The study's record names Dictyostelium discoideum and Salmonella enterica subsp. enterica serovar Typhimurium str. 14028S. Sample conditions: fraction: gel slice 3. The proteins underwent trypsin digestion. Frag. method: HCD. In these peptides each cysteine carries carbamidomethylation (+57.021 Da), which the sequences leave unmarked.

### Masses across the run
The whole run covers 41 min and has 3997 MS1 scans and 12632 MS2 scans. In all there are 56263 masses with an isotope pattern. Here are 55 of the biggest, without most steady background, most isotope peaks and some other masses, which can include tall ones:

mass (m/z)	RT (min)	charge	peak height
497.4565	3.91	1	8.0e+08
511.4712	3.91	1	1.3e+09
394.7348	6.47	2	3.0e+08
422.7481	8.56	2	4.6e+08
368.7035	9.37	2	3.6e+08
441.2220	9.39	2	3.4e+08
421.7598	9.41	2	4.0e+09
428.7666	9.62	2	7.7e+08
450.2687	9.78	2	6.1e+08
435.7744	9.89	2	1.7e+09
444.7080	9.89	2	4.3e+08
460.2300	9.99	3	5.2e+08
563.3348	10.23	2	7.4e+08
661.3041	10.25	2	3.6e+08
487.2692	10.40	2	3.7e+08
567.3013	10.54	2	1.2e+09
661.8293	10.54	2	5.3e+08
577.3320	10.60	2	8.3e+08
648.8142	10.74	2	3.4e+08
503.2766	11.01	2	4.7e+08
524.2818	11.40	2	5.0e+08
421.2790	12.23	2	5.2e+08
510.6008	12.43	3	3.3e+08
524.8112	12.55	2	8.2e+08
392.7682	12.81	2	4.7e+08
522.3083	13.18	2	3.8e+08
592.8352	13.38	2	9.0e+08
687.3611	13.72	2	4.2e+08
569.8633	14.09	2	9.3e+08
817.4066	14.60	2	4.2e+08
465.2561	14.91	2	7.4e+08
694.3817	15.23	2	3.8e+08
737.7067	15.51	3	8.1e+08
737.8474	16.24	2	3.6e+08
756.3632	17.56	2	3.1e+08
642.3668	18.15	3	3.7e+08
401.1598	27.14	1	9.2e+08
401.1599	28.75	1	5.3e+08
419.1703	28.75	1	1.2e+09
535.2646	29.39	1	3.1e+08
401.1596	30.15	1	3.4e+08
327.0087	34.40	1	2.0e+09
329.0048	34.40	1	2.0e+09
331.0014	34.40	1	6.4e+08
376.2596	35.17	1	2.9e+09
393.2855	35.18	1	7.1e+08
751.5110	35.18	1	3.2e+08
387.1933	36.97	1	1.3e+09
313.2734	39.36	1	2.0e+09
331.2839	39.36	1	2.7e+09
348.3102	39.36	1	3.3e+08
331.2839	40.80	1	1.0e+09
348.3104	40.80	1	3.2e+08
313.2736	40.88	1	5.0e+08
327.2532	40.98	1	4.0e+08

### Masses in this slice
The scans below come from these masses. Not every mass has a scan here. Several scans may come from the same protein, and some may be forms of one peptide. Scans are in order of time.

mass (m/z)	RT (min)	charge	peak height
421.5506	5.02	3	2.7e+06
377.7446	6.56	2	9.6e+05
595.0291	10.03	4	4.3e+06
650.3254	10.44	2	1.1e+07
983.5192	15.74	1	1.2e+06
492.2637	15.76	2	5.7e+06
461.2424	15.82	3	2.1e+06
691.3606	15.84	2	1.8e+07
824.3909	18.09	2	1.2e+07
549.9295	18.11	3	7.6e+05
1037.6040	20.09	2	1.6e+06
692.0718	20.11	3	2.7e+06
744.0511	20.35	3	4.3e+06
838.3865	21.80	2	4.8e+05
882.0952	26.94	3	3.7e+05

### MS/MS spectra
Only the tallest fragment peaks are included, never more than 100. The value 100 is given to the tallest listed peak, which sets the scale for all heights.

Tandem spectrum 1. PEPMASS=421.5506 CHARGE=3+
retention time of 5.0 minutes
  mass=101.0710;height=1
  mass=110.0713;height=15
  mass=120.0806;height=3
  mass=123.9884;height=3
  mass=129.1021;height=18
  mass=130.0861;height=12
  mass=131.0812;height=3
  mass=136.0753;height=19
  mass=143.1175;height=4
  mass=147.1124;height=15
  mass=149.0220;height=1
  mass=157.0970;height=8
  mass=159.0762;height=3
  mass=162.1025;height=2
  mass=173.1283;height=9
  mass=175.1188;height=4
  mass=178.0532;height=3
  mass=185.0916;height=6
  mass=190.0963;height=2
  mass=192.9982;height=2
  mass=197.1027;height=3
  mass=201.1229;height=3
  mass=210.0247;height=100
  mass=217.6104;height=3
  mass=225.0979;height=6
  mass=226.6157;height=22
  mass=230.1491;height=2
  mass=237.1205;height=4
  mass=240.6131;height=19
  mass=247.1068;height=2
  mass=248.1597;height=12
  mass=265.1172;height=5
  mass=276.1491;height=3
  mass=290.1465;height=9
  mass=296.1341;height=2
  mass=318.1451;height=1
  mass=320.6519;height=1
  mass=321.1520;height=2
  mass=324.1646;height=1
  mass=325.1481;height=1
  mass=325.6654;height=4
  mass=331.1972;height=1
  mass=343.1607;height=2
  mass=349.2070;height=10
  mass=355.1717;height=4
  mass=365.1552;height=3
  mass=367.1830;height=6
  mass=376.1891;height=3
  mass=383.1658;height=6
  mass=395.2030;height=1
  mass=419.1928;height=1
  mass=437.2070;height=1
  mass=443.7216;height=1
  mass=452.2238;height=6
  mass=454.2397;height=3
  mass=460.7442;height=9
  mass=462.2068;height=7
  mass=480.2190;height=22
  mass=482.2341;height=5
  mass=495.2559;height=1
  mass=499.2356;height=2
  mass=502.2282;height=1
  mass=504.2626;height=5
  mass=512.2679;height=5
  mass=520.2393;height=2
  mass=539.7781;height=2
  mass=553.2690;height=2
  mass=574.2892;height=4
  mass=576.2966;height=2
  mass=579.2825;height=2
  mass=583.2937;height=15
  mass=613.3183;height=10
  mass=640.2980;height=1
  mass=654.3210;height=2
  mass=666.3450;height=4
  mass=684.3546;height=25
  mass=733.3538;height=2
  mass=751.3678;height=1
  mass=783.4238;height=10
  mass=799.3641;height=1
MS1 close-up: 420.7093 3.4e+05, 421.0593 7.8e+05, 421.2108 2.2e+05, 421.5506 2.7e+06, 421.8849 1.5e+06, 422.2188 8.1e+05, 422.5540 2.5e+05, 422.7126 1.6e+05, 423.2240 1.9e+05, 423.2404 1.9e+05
Fragment annotation: {"110.07": "imm. H", "129.10": "y1-H2O", "130.09": "y1-NH3", "131.08": "internal SA-CO", "136.08": "imm. Y", "147.11": "y1", "157.10": "a2", "159.08": "internal SA", "185.09": "b2", "197.10": "internal SH-CO", "225.10": "internal SH", "230.15": "y2-H2O", "237.12": "internal TY-CO", "240.61": "b5++", "247.11": "internal TY-H2O", "248.16": "y2", "265.12": "internal TY", "290.15": "b6++", "296.13": "internal ASH", "324.16": "internal SHV", "325.15": "b4-H2O", "325.67": "b7++", "331.20": "y3-H2O", "343.16": "b4", "349.21": "y3", "367.18": "b8-H2O++", "376.19": "b8++", "383.17": "internal SASH", "395.20": "internal ASHV", "452.22": "a5", "460.74": "y8++", "462.21": "b5-H2O", "480.22": "b5", "495.26": "y9-H2O++", "499.24": "b10-H2O++", "504.26": "y9++", "512.27": "y4", "539.78": "y10++", "574.29": "y11-H2O++", "579.28": "b6", "583.29": "y11++", "613.32": "y5", "666.35": "y6-H2O", "684.35": "y6", "733.35": "b8-H2O", "751.37": "b8", "783.42": "y7"}
Putative IDs:
- PSASHVATYTTK - very high

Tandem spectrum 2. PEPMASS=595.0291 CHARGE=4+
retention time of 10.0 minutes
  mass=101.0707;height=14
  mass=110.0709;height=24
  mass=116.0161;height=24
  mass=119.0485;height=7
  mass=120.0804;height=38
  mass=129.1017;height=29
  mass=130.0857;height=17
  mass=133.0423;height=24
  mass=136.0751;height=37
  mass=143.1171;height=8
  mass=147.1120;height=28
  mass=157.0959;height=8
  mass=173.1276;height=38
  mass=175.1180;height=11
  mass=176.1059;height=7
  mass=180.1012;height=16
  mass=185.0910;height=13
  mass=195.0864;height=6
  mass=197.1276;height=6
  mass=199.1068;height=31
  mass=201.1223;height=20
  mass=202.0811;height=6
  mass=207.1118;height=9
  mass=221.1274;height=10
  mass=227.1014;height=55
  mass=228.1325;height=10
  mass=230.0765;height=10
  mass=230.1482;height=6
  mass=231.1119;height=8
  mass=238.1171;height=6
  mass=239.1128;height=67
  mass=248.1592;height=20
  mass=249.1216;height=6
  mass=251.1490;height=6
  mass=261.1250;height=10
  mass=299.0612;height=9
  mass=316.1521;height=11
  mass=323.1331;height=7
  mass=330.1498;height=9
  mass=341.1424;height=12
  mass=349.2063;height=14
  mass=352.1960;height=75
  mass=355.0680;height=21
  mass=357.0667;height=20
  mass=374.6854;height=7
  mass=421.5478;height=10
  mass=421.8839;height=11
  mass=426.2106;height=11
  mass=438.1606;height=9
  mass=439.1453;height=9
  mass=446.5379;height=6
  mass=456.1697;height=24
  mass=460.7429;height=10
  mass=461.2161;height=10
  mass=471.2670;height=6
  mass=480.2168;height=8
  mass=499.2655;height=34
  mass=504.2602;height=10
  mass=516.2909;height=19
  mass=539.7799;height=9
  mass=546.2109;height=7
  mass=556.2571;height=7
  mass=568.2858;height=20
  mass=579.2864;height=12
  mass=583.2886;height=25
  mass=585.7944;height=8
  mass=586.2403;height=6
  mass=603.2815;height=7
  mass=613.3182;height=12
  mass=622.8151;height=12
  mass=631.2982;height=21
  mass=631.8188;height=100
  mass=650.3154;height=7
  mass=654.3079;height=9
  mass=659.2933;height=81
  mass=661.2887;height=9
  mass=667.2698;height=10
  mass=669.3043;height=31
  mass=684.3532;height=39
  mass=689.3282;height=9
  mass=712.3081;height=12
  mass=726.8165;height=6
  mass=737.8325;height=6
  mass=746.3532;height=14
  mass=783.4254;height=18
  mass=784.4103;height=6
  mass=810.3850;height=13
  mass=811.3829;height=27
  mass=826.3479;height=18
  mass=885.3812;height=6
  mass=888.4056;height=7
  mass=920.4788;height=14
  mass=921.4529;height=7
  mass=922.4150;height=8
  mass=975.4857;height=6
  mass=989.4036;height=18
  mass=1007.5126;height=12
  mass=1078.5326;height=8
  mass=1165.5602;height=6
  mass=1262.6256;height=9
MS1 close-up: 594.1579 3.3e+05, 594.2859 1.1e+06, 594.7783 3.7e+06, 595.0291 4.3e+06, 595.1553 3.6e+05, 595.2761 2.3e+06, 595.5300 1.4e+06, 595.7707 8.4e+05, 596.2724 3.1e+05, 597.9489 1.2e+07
Fragment annotation: {"110.07": "imm. H", "120.08": "imm. F", "129.10": "y1-H2O", "130.09": "y1-NH3", "133.04": "imm. C(cam)", "136.08": "imm. Y", "147.11": "y1", "157.10": "internal PS-CO", "185.09": "internal PS", "199.11": "internal PE-CO", "202.08": "internal ND-CO", "227.10": "internal PE", "230.08": "internal ND", "230.15": "y2-H2O", "239.11": "b2", "248.16": "y2", "251.15": "internal HI", "323.13": "internal PEN-H2O", "330.15": "b5++", "341.14": "internal PEN", "349.21": "y3", "352.20": "b3", "421.55": "y12+++", "421.88": "y12+++ M+1", "456.17": "internal PEND", "460.74": "y8++", "471.27": "a4", "480.22": "internal PSASH", "499.27": "b4", "504.26": "y9++", "539.78": "y10++", "579.29": "internal PSASHV", "583.29": "y11++", "613.32": "y5", "622.82": "y12-H2O++", "631.30": "a5", "631.82": "y12++", "659.29": "b5", "684.35": "y6", "689.33": "y13++", "737.83": "y14-NH3++", "746.35": "y14++", "783.43": "y7", "885.38": "b7", "920.48": "y8", "1007.51": "y9", "1262.63": "y12"}
Putative IDs:
- THIFCPENDPSASHVATYTTK selected as M+1 - very high

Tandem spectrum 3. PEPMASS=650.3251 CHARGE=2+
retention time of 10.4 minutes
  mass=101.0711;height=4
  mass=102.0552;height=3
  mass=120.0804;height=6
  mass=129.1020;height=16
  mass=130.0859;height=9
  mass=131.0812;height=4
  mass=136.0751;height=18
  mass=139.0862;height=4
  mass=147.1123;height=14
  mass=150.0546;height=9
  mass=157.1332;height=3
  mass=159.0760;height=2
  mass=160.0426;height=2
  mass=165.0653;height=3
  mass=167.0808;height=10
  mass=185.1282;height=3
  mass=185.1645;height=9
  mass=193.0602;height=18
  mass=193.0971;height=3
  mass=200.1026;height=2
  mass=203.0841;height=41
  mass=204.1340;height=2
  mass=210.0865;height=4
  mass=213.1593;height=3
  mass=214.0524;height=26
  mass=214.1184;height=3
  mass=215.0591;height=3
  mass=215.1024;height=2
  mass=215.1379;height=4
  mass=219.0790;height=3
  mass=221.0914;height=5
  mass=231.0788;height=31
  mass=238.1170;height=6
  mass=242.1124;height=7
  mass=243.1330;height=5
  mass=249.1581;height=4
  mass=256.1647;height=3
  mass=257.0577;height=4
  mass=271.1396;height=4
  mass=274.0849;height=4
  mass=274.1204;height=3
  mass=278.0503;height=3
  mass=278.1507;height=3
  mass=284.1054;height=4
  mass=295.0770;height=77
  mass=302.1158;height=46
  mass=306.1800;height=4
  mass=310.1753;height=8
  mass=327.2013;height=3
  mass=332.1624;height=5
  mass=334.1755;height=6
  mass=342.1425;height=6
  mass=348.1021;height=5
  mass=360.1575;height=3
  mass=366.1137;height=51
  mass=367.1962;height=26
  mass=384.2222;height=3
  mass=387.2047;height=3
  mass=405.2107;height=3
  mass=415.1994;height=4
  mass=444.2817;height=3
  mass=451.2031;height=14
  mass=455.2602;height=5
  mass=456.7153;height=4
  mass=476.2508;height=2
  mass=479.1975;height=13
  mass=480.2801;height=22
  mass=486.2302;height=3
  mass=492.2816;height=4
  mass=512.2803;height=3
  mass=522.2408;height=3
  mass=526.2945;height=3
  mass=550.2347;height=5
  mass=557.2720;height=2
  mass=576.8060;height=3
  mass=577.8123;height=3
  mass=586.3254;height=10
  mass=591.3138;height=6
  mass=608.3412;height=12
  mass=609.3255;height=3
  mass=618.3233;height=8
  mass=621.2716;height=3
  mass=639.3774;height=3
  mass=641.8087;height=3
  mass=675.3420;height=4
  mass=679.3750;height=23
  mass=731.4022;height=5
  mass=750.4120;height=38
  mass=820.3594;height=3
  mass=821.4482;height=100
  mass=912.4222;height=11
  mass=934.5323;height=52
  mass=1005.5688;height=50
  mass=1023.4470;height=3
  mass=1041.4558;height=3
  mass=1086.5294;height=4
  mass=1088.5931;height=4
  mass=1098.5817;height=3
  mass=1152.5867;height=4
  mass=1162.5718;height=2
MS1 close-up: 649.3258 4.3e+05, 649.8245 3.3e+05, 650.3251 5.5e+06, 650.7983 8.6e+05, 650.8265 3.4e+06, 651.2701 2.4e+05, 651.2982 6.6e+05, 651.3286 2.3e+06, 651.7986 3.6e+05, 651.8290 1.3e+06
Fragment annotation: {"101.07": "imm. Q", "129.10": "y1-H2O", "130.09": "y1-NH3", "136.08": "imm. Y", "147.11": "y1", "157.13": "internal AI-CO", "185.13": "internal AI", "193.10": "internal GY-CO", "200.10": "internal AQ", "214.12": "internal AAA", "219.08": "internal M[+15.9949]A", "221.09": "internal GY", "231.08": "b2-CH4SO", "256.16": "internal AIA", "271.14": "internal AAQ", "295.08": "b2", "302.12": "b3-CH4SO", "310.18": "y2", "327.20": "internal AIAA", "332.16": "internal M[+15.9949]AI", "334.18": "internal LGY", "348.10": "b3-H2O", "366.11": "b3", "367.20": "y3", "384.22": "internal AAQL", "415.20": "b4-CH4SO", "451.20": "a4", "479.20": "b4", "480.28": "y4", "522.24": "a5", "550.23": "b5", "557.27": "b6-CH4SO", "576.81": "y11++", "591.31": "y5-NH3", "608.34": "y5", "618.32": "precursor-CH4SO++", "621.27": "b6", "641.81": "precursor-NH3++", "679.38": "y6", "750.41": "y7", "820.36": "b8", "821.45": "y8", "934.53": "y9", "1005.57": "y10"}
Putative IDs:
- M[+15.9949]M[+15.9949]AIAAAQLGYK - very high

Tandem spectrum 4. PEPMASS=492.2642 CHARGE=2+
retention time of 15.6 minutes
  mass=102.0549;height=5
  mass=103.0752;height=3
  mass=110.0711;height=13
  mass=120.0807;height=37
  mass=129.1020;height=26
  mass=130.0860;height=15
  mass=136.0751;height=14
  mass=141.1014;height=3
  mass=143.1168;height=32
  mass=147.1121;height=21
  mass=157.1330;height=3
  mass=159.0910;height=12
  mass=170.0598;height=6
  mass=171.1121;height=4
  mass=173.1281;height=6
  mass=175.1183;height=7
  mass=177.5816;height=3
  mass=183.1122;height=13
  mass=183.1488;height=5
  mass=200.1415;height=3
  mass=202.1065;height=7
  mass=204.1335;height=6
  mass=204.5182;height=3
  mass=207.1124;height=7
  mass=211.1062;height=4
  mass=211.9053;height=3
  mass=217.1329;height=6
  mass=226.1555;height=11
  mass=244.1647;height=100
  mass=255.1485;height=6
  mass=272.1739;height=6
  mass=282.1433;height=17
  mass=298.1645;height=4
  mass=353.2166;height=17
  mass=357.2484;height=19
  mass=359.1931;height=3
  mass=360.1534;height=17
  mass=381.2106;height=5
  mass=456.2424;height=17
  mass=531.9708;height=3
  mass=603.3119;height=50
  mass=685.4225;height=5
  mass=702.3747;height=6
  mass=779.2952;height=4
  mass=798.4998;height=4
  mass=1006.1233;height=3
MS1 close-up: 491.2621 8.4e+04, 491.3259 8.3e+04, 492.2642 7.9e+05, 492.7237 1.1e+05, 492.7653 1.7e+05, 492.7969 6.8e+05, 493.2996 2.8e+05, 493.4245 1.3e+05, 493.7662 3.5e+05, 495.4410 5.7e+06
Fragment annotation: {"120.08": "imm. F", "129.10": "y1-H2O", "130.09": "y1-NH3", "143.12": "internal VA-CO", "147.11": "y1", "171.11": "internal VA", "183.11": "a2", "211.11": "b2", "226.16": "y2-H2O", "244.16": "y2", "282.14": "b3", "353.22": "a4", "359.19": "y3", "360.15": "internal FPD", "381.21": "b4", "456.24": "y4", "603.31": "y5", "702.37": "y6"}
Putative IDs:
- [-17.0265]-QVAVFPDPK - very high

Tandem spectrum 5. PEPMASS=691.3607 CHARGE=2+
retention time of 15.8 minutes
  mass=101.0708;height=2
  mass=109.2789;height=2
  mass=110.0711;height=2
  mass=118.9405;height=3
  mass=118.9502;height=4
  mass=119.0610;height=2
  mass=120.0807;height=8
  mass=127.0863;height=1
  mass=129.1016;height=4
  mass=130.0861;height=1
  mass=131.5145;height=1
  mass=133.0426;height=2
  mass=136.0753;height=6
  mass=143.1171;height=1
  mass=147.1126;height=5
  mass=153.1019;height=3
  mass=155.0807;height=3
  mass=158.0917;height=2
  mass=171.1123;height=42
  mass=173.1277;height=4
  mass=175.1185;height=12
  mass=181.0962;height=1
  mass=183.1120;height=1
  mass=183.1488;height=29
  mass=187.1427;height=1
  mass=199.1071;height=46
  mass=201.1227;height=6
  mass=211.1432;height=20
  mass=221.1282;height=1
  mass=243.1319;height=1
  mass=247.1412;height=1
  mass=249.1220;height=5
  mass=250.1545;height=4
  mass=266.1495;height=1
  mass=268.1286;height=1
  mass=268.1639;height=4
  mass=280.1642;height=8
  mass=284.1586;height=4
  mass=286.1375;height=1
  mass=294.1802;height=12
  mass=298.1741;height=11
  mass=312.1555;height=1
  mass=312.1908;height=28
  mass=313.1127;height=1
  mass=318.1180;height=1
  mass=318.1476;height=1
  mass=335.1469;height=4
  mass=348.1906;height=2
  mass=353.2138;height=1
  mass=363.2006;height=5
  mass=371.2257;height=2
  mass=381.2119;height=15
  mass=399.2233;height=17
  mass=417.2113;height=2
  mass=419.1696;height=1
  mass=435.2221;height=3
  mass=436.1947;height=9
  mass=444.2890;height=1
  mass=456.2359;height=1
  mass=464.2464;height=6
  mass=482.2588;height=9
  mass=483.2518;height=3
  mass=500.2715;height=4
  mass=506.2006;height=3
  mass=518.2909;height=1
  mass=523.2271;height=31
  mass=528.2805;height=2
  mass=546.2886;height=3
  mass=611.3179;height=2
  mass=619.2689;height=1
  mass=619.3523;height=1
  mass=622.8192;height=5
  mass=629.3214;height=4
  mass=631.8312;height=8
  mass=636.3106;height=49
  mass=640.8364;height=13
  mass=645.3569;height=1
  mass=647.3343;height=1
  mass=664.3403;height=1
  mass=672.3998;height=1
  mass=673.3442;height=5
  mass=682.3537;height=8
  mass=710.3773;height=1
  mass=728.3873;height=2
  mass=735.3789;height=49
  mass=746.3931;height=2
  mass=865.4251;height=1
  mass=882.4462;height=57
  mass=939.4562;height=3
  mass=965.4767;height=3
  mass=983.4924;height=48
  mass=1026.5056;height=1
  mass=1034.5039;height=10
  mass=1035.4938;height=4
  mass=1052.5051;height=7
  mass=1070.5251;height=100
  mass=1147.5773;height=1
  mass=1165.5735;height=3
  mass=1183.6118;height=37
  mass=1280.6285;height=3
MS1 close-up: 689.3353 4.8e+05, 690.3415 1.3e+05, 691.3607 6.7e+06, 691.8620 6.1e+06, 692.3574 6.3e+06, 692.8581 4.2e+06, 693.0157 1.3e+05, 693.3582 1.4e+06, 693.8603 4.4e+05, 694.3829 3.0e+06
Fragment annotation: {"120.08": "imm. F", "133.04": "imm. C(cam)", "158.09": "y1-NH3", "171.11": "a2", "173.13": "internal LS-CO", "175.12": "y1", "181.10": "b2-H2O", "183.11": "internal LS-H2O", "183.15": "internal PL-CO", "199.11": "b2", "201.12": "internal LS", "211.14": "internal PL", "221.13": "internal TF-CO", "247.14": "internal FV", "249.12": "internal TF", "280.16": "internal PLS-H2O", "294.18": "b3-H2O", "298.17": "internal PLS", "312.19": "b3", "318.12": "y2-NH3", "335.15": "y2", "348.19": "internal TFV", "371.23": "a4", "381.21": "b4-H2O", "399.22": "b4", "419.17": "y3-NH3", "435.22": "internal STFV", "436.19": "y3", "482.26": "b5-H2O", "500.27": "b5", "506.20": "y4-NH3", "523.23": "y4", "546.29": "internal PLSTF", "629.32": "b6-H2O", "631.83": "y11-H2O++", "636.31": "y5", "640.84": "y11++", "645.36": "internal PLSTFV", "647.33": "b6", "682.35": "precursor-H2O++", "728.39": "b7-H2O", "735.38": "y6", "865.43": "y7-NH3", "882.45": "y7", "965.48": "y8-H2O", "983.49": "y8", "1052.51": "y9-H2O", "1070.53": "y9", "1183.61": "y10"}
Putative IDs:
- TPLSTFVLSTCR - very high

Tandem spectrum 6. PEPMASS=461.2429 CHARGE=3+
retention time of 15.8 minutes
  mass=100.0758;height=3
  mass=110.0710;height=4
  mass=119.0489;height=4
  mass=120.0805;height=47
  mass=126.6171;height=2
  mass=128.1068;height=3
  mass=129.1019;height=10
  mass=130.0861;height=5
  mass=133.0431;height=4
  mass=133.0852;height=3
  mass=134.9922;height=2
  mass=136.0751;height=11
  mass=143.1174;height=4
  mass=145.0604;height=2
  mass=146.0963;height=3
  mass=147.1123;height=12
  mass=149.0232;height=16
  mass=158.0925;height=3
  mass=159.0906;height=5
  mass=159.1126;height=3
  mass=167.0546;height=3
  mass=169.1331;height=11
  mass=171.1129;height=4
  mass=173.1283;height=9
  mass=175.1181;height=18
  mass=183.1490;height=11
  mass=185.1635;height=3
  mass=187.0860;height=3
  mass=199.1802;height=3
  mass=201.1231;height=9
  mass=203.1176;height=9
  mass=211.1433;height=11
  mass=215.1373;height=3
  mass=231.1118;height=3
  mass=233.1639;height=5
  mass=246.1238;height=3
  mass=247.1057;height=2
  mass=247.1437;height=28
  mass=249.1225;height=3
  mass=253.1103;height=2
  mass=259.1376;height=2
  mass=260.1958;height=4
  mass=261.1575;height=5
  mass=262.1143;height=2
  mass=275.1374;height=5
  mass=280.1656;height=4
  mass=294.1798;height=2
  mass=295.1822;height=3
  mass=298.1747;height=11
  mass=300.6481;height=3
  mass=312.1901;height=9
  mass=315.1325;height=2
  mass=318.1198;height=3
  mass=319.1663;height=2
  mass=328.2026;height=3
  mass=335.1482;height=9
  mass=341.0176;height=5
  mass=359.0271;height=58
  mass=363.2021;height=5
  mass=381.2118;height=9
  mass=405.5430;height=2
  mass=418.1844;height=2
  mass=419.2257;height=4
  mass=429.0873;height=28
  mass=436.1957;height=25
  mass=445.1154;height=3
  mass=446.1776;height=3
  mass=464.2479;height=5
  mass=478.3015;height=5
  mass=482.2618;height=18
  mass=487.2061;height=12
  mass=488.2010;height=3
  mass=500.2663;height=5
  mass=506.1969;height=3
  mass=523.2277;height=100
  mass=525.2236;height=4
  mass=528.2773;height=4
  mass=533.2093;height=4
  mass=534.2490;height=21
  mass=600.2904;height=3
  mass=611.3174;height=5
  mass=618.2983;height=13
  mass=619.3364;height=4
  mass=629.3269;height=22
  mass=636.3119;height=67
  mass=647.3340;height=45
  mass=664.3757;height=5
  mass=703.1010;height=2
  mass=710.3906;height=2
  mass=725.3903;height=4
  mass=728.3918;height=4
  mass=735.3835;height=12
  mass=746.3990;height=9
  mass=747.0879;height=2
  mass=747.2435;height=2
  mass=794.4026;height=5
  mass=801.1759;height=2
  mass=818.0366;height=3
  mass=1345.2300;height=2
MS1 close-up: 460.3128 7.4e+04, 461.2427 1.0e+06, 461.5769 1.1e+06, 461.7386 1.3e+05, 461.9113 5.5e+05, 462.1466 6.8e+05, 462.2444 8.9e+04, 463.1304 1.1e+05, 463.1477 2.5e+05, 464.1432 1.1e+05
The same neutral mass as scan 5, at another charge and at about the same time. Shared peaks include scan 5's b5, b6, y1, y2, y3, y4, y5 and y6.
Fragment annotation: {"120.08": "imm. F", "133.04": "imm. C(cam)", "158.09": "y1-NH3", "171.11": "a2", "173.13": "internal LS-CO", "175.12": "y1", "183.15": "internal PL-CO", "201.12": "internal LS", "211.14": "internal PL", "231.11": "internal TF-H2O", "247.14": "internal FV", "249.12": "internal TF", "253.11": "y4-H2O++", "262.11": "y4++", "280.17": "internal PLS-H2O", "294.18": "b3-H2O", "298.17": "internal PLS", "312.19": "b3", "318.12": "y2-NH3", "335.15": "y2", "381.21": "b4-H2O", "418.18": "y3-H2O", "436.20": "y3", "482.26": "b5-H2O", "500.27": "b5", "506.20": "y4-NH3", "523.23": "y4", "618.30": "y5-H2O", "629.33": "b6-H2O", "636.31": "y5", "647.33": "b6", "728.39": "b7-H2O", "735.38": "y6", "746.40": "b7"}
Putative IDs:
- TPLSTFVLSTCR - very high

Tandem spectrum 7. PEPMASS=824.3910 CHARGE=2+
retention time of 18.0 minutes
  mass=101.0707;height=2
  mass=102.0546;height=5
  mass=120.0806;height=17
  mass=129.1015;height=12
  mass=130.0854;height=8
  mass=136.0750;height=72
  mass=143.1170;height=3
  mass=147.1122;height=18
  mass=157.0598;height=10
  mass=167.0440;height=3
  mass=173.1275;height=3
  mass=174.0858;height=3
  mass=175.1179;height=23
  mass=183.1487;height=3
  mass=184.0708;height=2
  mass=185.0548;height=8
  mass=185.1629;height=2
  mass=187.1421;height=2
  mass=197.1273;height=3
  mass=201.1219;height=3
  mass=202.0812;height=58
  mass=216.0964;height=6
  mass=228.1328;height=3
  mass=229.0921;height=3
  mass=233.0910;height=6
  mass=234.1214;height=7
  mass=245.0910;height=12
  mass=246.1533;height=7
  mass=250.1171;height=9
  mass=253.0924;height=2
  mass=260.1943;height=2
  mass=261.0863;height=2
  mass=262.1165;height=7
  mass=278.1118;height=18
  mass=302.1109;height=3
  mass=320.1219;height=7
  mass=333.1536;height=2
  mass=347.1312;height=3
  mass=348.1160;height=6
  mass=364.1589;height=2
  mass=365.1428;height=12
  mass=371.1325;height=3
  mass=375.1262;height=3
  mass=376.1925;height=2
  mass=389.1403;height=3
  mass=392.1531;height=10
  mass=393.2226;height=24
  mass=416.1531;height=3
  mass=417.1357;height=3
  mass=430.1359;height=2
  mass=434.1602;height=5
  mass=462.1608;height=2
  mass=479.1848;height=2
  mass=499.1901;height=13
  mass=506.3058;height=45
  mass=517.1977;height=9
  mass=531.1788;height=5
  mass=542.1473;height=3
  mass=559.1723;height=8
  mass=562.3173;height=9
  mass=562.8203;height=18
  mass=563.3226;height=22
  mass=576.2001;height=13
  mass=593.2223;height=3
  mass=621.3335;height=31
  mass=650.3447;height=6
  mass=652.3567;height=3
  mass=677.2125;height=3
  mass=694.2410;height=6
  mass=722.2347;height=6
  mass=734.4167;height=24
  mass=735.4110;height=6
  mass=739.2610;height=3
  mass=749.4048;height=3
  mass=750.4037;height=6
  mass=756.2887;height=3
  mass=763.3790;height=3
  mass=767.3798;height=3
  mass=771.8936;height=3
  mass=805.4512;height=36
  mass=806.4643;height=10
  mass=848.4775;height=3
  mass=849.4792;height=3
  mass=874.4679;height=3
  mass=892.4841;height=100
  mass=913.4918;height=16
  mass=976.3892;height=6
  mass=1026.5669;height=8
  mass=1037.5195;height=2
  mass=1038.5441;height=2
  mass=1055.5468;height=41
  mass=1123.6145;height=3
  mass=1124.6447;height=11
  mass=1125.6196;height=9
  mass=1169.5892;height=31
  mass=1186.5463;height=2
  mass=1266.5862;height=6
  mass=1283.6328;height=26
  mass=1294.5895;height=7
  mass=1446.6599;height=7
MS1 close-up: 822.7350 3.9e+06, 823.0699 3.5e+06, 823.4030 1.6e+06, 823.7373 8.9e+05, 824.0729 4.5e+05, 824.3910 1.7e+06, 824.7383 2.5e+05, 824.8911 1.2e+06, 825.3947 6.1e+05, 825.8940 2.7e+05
Fragment annotation: {"120.08": "imm. F", "136.08": "imm. Y", "174.09": "a2", "175.12": "y1", "184.07": "b2-H2O", "185.05": "b2-NH3", "202.08": "b2", "229.09": "internal NN", "246.15": "y2", "250.12": "internal NY-CO", "278.11": "internal NY", "347.13": "b3-H2O", "348.12": "b3-NH3", "365.14": "b3", "376.19": "y3-NH3", "392.15": "internal NYN", "393.22": "y3", "462.16": "b4-NH3", "479.18": "b4", "506.31": "y4", "576.20": "b5-NH3", "593.22": "b5", "621.33": "y5", "734.42": "y6", "739.26": "b6-NH3", "756.29": "b6", "805.45": "y7", "874.47": "y8-H2O", "892.48": "y8", "1055.55": "y9", "1169.59": "y10", "1283.63": "y11"}
Putative IDs:
- SNYNNYSALDIFAR - very high

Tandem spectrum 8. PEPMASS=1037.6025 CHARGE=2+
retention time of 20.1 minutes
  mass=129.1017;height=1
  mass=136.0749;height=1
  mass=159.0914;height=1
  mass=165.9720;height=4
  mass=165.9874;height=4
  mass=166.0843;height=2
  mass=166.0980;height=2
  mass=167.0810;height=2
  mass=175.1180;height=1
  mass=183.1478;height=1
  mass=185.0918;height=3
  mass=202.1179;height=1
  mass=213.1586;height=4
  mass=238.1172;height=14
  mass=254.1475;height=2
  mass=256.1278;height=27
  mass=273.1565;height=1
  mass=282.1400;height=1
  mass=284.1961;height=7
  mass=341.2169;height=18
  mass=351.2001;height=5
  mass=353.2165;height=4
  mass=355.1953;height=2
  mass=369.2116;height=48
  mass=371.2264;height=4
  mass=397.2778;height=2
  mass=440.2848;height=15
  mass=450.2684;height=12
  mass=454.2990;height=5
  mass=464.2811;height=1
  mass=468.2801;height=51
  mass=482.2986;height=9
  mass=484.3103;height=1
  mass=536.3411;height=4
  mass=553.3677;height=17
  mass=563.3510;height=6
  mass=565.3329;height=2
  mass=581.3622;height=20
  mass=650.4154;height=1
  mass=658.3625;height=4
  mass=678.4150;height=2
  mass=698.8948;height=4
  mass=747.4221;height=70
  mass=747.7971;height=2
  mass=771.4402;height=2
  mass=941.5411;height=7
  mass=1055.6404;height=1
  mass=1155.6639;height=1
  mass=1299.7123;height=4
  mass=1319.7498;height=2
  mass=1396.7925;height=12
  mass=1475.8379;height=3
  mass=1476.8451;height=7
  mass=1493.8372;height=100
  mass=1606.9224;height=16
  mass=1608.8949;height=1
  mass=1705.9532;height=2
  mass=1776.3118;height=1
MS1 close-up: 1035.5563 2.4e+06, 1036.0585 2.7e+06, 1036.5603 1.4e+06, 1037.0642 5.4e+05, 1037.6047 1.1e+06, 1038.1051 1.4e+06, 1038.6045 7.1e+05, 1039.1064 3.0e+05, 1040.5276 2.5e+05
Fragment annotation: {"167.08": "b2-H2O", "175.12": "y1", "185.09": "b2", "213.16": "internal LV", "238.12": "b3-H2O", "256.13": "b3", "284.20": "internal ALV", "341.22": "a4", "351.20": "b4-H2O", "369.21": "b4", "371.23": "internal SALV", "397.28": "internal ALVL", "440.28": "a5", "450.27": "b5-H2O", "468.28": "b5", "553.37": "a6", "563.35": "b6-H2O", "581.36": "b6", "650.42": "a7", "658.36": "y7", "678.42": "b7", "698.89": "y15++", "747.42": "y16++", "771.44": "y8", "941.54": "y10", "1396.79": "y15", "1475.84": "y16-H2O", "1493.84": "y16", "1606.92": "y17"}
Putative IDs:
- PSALVLPPGSTIGILGGGQLAR - very high

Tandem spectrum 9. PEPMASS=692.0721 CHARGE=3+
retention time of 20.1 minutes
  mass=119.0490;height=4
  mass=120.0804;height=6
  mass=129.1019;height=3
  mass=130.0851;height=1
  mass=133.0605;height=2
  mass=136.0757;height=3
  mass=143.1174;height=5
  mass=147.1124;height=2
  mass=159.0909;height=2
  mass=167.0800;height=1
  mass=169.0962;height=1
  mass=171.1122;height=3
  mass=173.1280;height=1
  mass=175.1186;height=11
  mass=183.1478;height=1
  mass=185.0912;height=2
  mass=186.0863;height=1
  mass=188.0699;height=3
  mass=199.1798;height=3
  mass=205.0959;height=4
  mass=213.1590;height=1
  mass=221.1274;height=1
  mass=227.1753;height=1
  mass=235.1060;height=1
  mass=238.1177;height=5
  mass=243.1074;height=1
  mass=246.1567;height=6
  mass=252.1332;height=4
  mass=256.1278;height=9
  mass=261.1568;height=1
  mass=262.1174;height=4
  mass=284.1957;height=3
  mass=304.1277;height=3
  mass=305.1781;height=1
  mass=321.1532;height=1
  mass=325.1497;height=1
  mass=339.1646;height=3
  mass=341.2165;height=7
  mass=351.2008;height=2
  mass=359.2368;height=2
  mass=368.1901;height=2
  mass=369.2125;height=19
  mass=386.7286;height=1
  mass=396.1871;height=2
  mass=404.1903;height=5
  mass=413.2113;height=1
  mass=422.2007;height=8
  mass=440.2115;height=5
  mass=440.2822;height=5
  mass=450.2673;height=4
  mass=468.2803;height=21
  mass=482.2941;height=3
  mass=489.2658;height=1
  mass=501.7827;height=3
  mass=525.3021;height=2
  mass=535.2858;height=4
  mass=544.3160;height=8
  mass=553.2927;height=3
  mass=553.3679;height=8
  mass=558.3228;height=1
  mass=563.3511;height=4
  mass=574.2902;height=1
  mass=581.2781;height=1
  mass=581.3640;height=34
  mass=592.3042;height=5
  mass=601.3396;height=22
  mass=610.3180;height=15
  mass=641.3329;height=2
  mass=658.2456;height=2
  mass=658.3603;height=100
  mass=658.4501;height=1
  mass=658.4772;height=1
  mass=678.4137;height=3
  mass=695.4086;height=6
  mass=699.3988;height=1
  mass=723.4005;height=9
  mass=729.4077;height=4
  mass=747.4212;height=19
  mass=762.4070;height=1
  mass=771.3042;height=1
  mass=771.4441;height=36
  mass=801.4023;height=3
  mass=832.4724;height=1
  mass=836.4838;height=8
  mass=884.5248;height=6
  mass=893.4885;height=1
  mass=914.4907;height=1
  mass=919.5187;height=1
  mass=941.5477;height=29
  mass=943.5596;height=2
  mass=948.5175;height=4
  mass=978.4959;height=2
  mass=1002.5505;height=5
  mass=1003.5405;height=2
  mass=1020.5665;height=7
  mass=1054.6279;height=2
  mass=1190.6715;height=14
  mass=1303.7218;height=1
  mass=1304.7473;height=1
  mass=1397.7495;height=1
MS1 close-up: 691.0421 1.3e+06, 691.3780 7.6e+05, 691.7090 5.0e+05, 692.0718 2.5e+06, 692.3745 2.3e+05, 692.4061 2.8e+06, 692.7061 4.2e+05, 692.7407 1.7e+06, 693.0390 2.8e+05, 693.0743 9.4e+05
Same neutral mass as scan 8, in a different charge state and at about the same time. The peaks in common include that scan's b5, b6, b7, y1, y7, y8, y10 and y16++.
Fragment annotation: {"143.12": "internal IG-CO", "167.08": "b2-H2O", "171.11": "internal IG", "175.12": "y1", "185.09": "b2", "186.09": "internal GQ", "199.18": "internal IL-CO", "213.16": "internal LV", "227.18": "internal IL", "238.12": "b3-H2O", "243.11": "internal GGQ", "246.16": "y2", "252.13": "internal PPG", "256.13": "b3", "284.20": "internal ALV", "339.16": "internal PPGS", "341.22": "a4", "351.20": "b4-H2O", "359.24": "y3", "369.21": "b4", "440.21": "internal PPGST", "440.28": "a5", "450.27": "b5-H2O", "468.28": "b5", "544.32": "y5", "553.29": "internal PPGSTI", "553.37": "a6", "563.35": "b6-H2O", "581.36": "b6", "601.34": "y6", "641.33": "y7-NH3", "658.36": "y7", "678.41": "b7", "747.42": "y16++", "771.44": "y8", "884.52": "y9", "919.52": "b10", "941.55": "y10", "1002.55": "b11-H2O", "1020.57": "b11", "1054.63": "y11", "1190.67": "b13"}
Putative IDs:
- PSALVLPPGSTIGILGGGQLAR - very high

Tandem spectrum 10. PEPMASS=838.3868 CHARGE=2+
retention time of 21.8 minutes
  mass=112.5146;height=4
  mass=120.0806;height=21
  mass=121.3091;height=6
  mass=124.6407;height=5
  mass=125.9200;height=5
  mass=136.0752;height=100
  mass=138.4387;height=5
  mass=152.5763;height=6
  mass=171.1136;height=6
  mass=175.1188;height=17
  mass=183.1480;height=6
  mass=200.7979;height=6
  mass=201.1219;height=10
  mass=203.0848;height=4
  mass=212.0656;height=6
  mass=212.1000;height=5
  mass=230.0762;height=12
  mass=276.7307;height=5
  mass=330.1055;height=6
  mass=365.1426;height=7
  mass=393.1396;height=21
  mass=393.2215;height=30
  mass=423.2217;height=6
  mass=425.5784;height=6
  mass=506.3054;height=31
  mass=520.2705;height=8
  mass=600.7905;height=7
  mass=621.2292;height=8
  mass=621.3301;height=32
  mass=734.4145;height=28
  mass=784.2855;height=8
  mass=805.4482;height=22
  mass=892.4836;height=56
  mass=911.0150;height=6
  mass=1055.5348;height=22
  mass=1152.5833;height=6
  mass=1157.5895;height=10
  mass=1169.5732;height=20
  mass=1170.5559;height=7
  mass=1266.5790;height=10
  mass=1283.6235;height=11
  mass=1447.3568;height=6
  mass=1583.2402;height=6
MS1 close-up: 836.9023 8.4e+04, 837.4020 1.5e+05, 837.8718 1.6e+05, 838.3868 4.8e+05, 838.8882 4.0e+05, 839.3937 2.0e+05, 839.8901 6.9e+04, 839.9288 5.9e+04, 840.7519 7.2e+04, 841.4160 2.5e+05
Relative to scan 7, this peptide measures about 27.99 Da heavier. Shared peaks include scan 7's y4, y5, y6, y7, y8, y9, y10 and y11. Shifted by that mass: that scan's b2 to 230.08, b3 to 393.14, b5 to 621.23, b6 to 784.29.
Fragment annotation: {"120.08": "imm. F", "136.08": "imm. Y", "175.12": "y1", "212.07": "b2-H2O", "230.08": "b2", "365.14": "a3", "393.14": "b3", "393.22": "y3", "506.31": "y4", "621.23": "b5", "621.33": "y5", "734.41": "y6", "784.29": "b6", "805.45": "y7", "892.48": "y8", "1055.53": "y9", "1152.58": "y10-NH3", "1169.57": "y10", "1266.58": "y11-NH3", "1283.62": "y11"}
Putative IDs:
- [+27.9949]-SNYNNYSALDIFAR - moderate
- S[+27.9949]NYNNYSALDIFAR - very low

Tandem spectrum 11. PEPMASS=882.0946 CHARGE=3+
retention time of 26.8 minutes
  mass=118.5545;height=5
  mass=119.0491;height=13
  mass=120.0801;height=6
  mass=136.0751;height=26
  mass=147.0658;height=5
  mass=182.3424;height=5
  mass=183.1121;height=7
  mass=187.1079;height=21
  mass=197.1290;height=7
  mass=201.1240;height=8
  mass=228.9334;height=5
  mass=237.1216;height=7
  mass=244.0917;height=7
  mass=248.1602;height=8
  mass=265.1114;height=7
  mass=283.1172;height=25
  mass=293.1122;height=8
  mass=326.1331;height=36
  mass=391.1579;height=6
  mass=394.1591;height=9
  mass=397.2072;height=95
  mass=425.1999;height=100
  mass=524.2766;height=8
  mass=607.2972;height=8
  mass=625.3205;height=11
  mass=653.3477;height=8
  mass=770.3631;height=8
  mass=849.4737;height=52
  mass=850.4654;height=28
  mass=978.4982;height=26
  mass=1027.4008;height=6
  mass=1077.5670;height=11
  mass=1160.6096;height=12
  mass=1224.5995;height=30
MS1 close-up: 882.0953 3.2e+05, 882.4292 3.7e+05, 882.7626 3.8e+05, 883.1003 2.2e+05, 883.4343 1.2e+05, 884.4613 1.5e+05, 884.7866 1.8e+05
Fragment annotation: {"120.08": "imm. F", "136.08": "imm. Y", "183.11": "a2", "197.13": "internal PV", "201.12": "internal VT", "244.09": "internal EN", "248.16": "y2", "293.11": "internal YE", "326.13": "b3", "391.16": "internal FEN", "394.16": "internal TYE", "397.21": "a4", "425.20": "b4", "524.28": "b5", "607.30": "b6-H2O", "625.32": "b6", "653.35": "y5", "770.36": "b7-H2O", "849.47": "y7", "978.50": "y8", "1077.57": "y9", "1160.61": "y10-CH4SO", "1224.60": "y10"}
Putative IDs:
- [-17.0265]-QVDVVTYEFENIM[+15.9949]VEPVEYLTK - high

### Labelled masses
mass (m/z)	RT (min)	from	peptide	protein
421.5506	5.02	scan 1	PSASHVATYTTK	purC/E
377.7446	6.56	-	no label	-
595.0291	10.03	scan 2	THIFCPENDPSASHVATYTTK selected as M+1	purC/E
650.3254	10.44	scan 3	M[+15.9949]M[+15.9949]AIAAAQLGYK	purC/E
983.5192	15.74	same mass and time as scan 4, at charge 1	[-17.0265]-QVAVFPDPK	purC/E
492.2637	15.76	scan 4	[-17.0265]-QVAVFPDPK	purC/E
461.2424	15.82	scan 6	TPLSTFVLSTCR	purC/E
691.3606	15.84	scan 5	TPLSTFVLSTCR	purC/E
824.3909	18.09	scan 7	SNYNNYSALDIFAR	purC/E
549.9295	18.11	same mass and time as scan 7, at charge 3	SNYNNYSALDIFAR	purC/E
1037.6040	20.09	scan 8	PSALVLPPGSTIGILGGGQLAR	purC/E
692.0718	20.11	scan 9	PSALVLPPGSTIGILGGGQLAR	purC/E
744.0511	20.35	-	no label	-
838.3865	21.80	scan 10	[+27.9949]-SNYNNYSALDIFAR (site uncertain)	purC/E
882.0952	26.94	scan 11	[-17.0265]-QVDVVTYEFENIM[+15.9949]VEPVEYLTK	purC/E

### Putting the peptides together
- Scans 1, 2, 3, 4, 5, 6, 7, 8, 9, 10 and 11: 8 peptides of Bifunctional purine synthesis protein purC/E (purC/E, Q54QE4). These scans cover residues 609-720 of its 997 residues.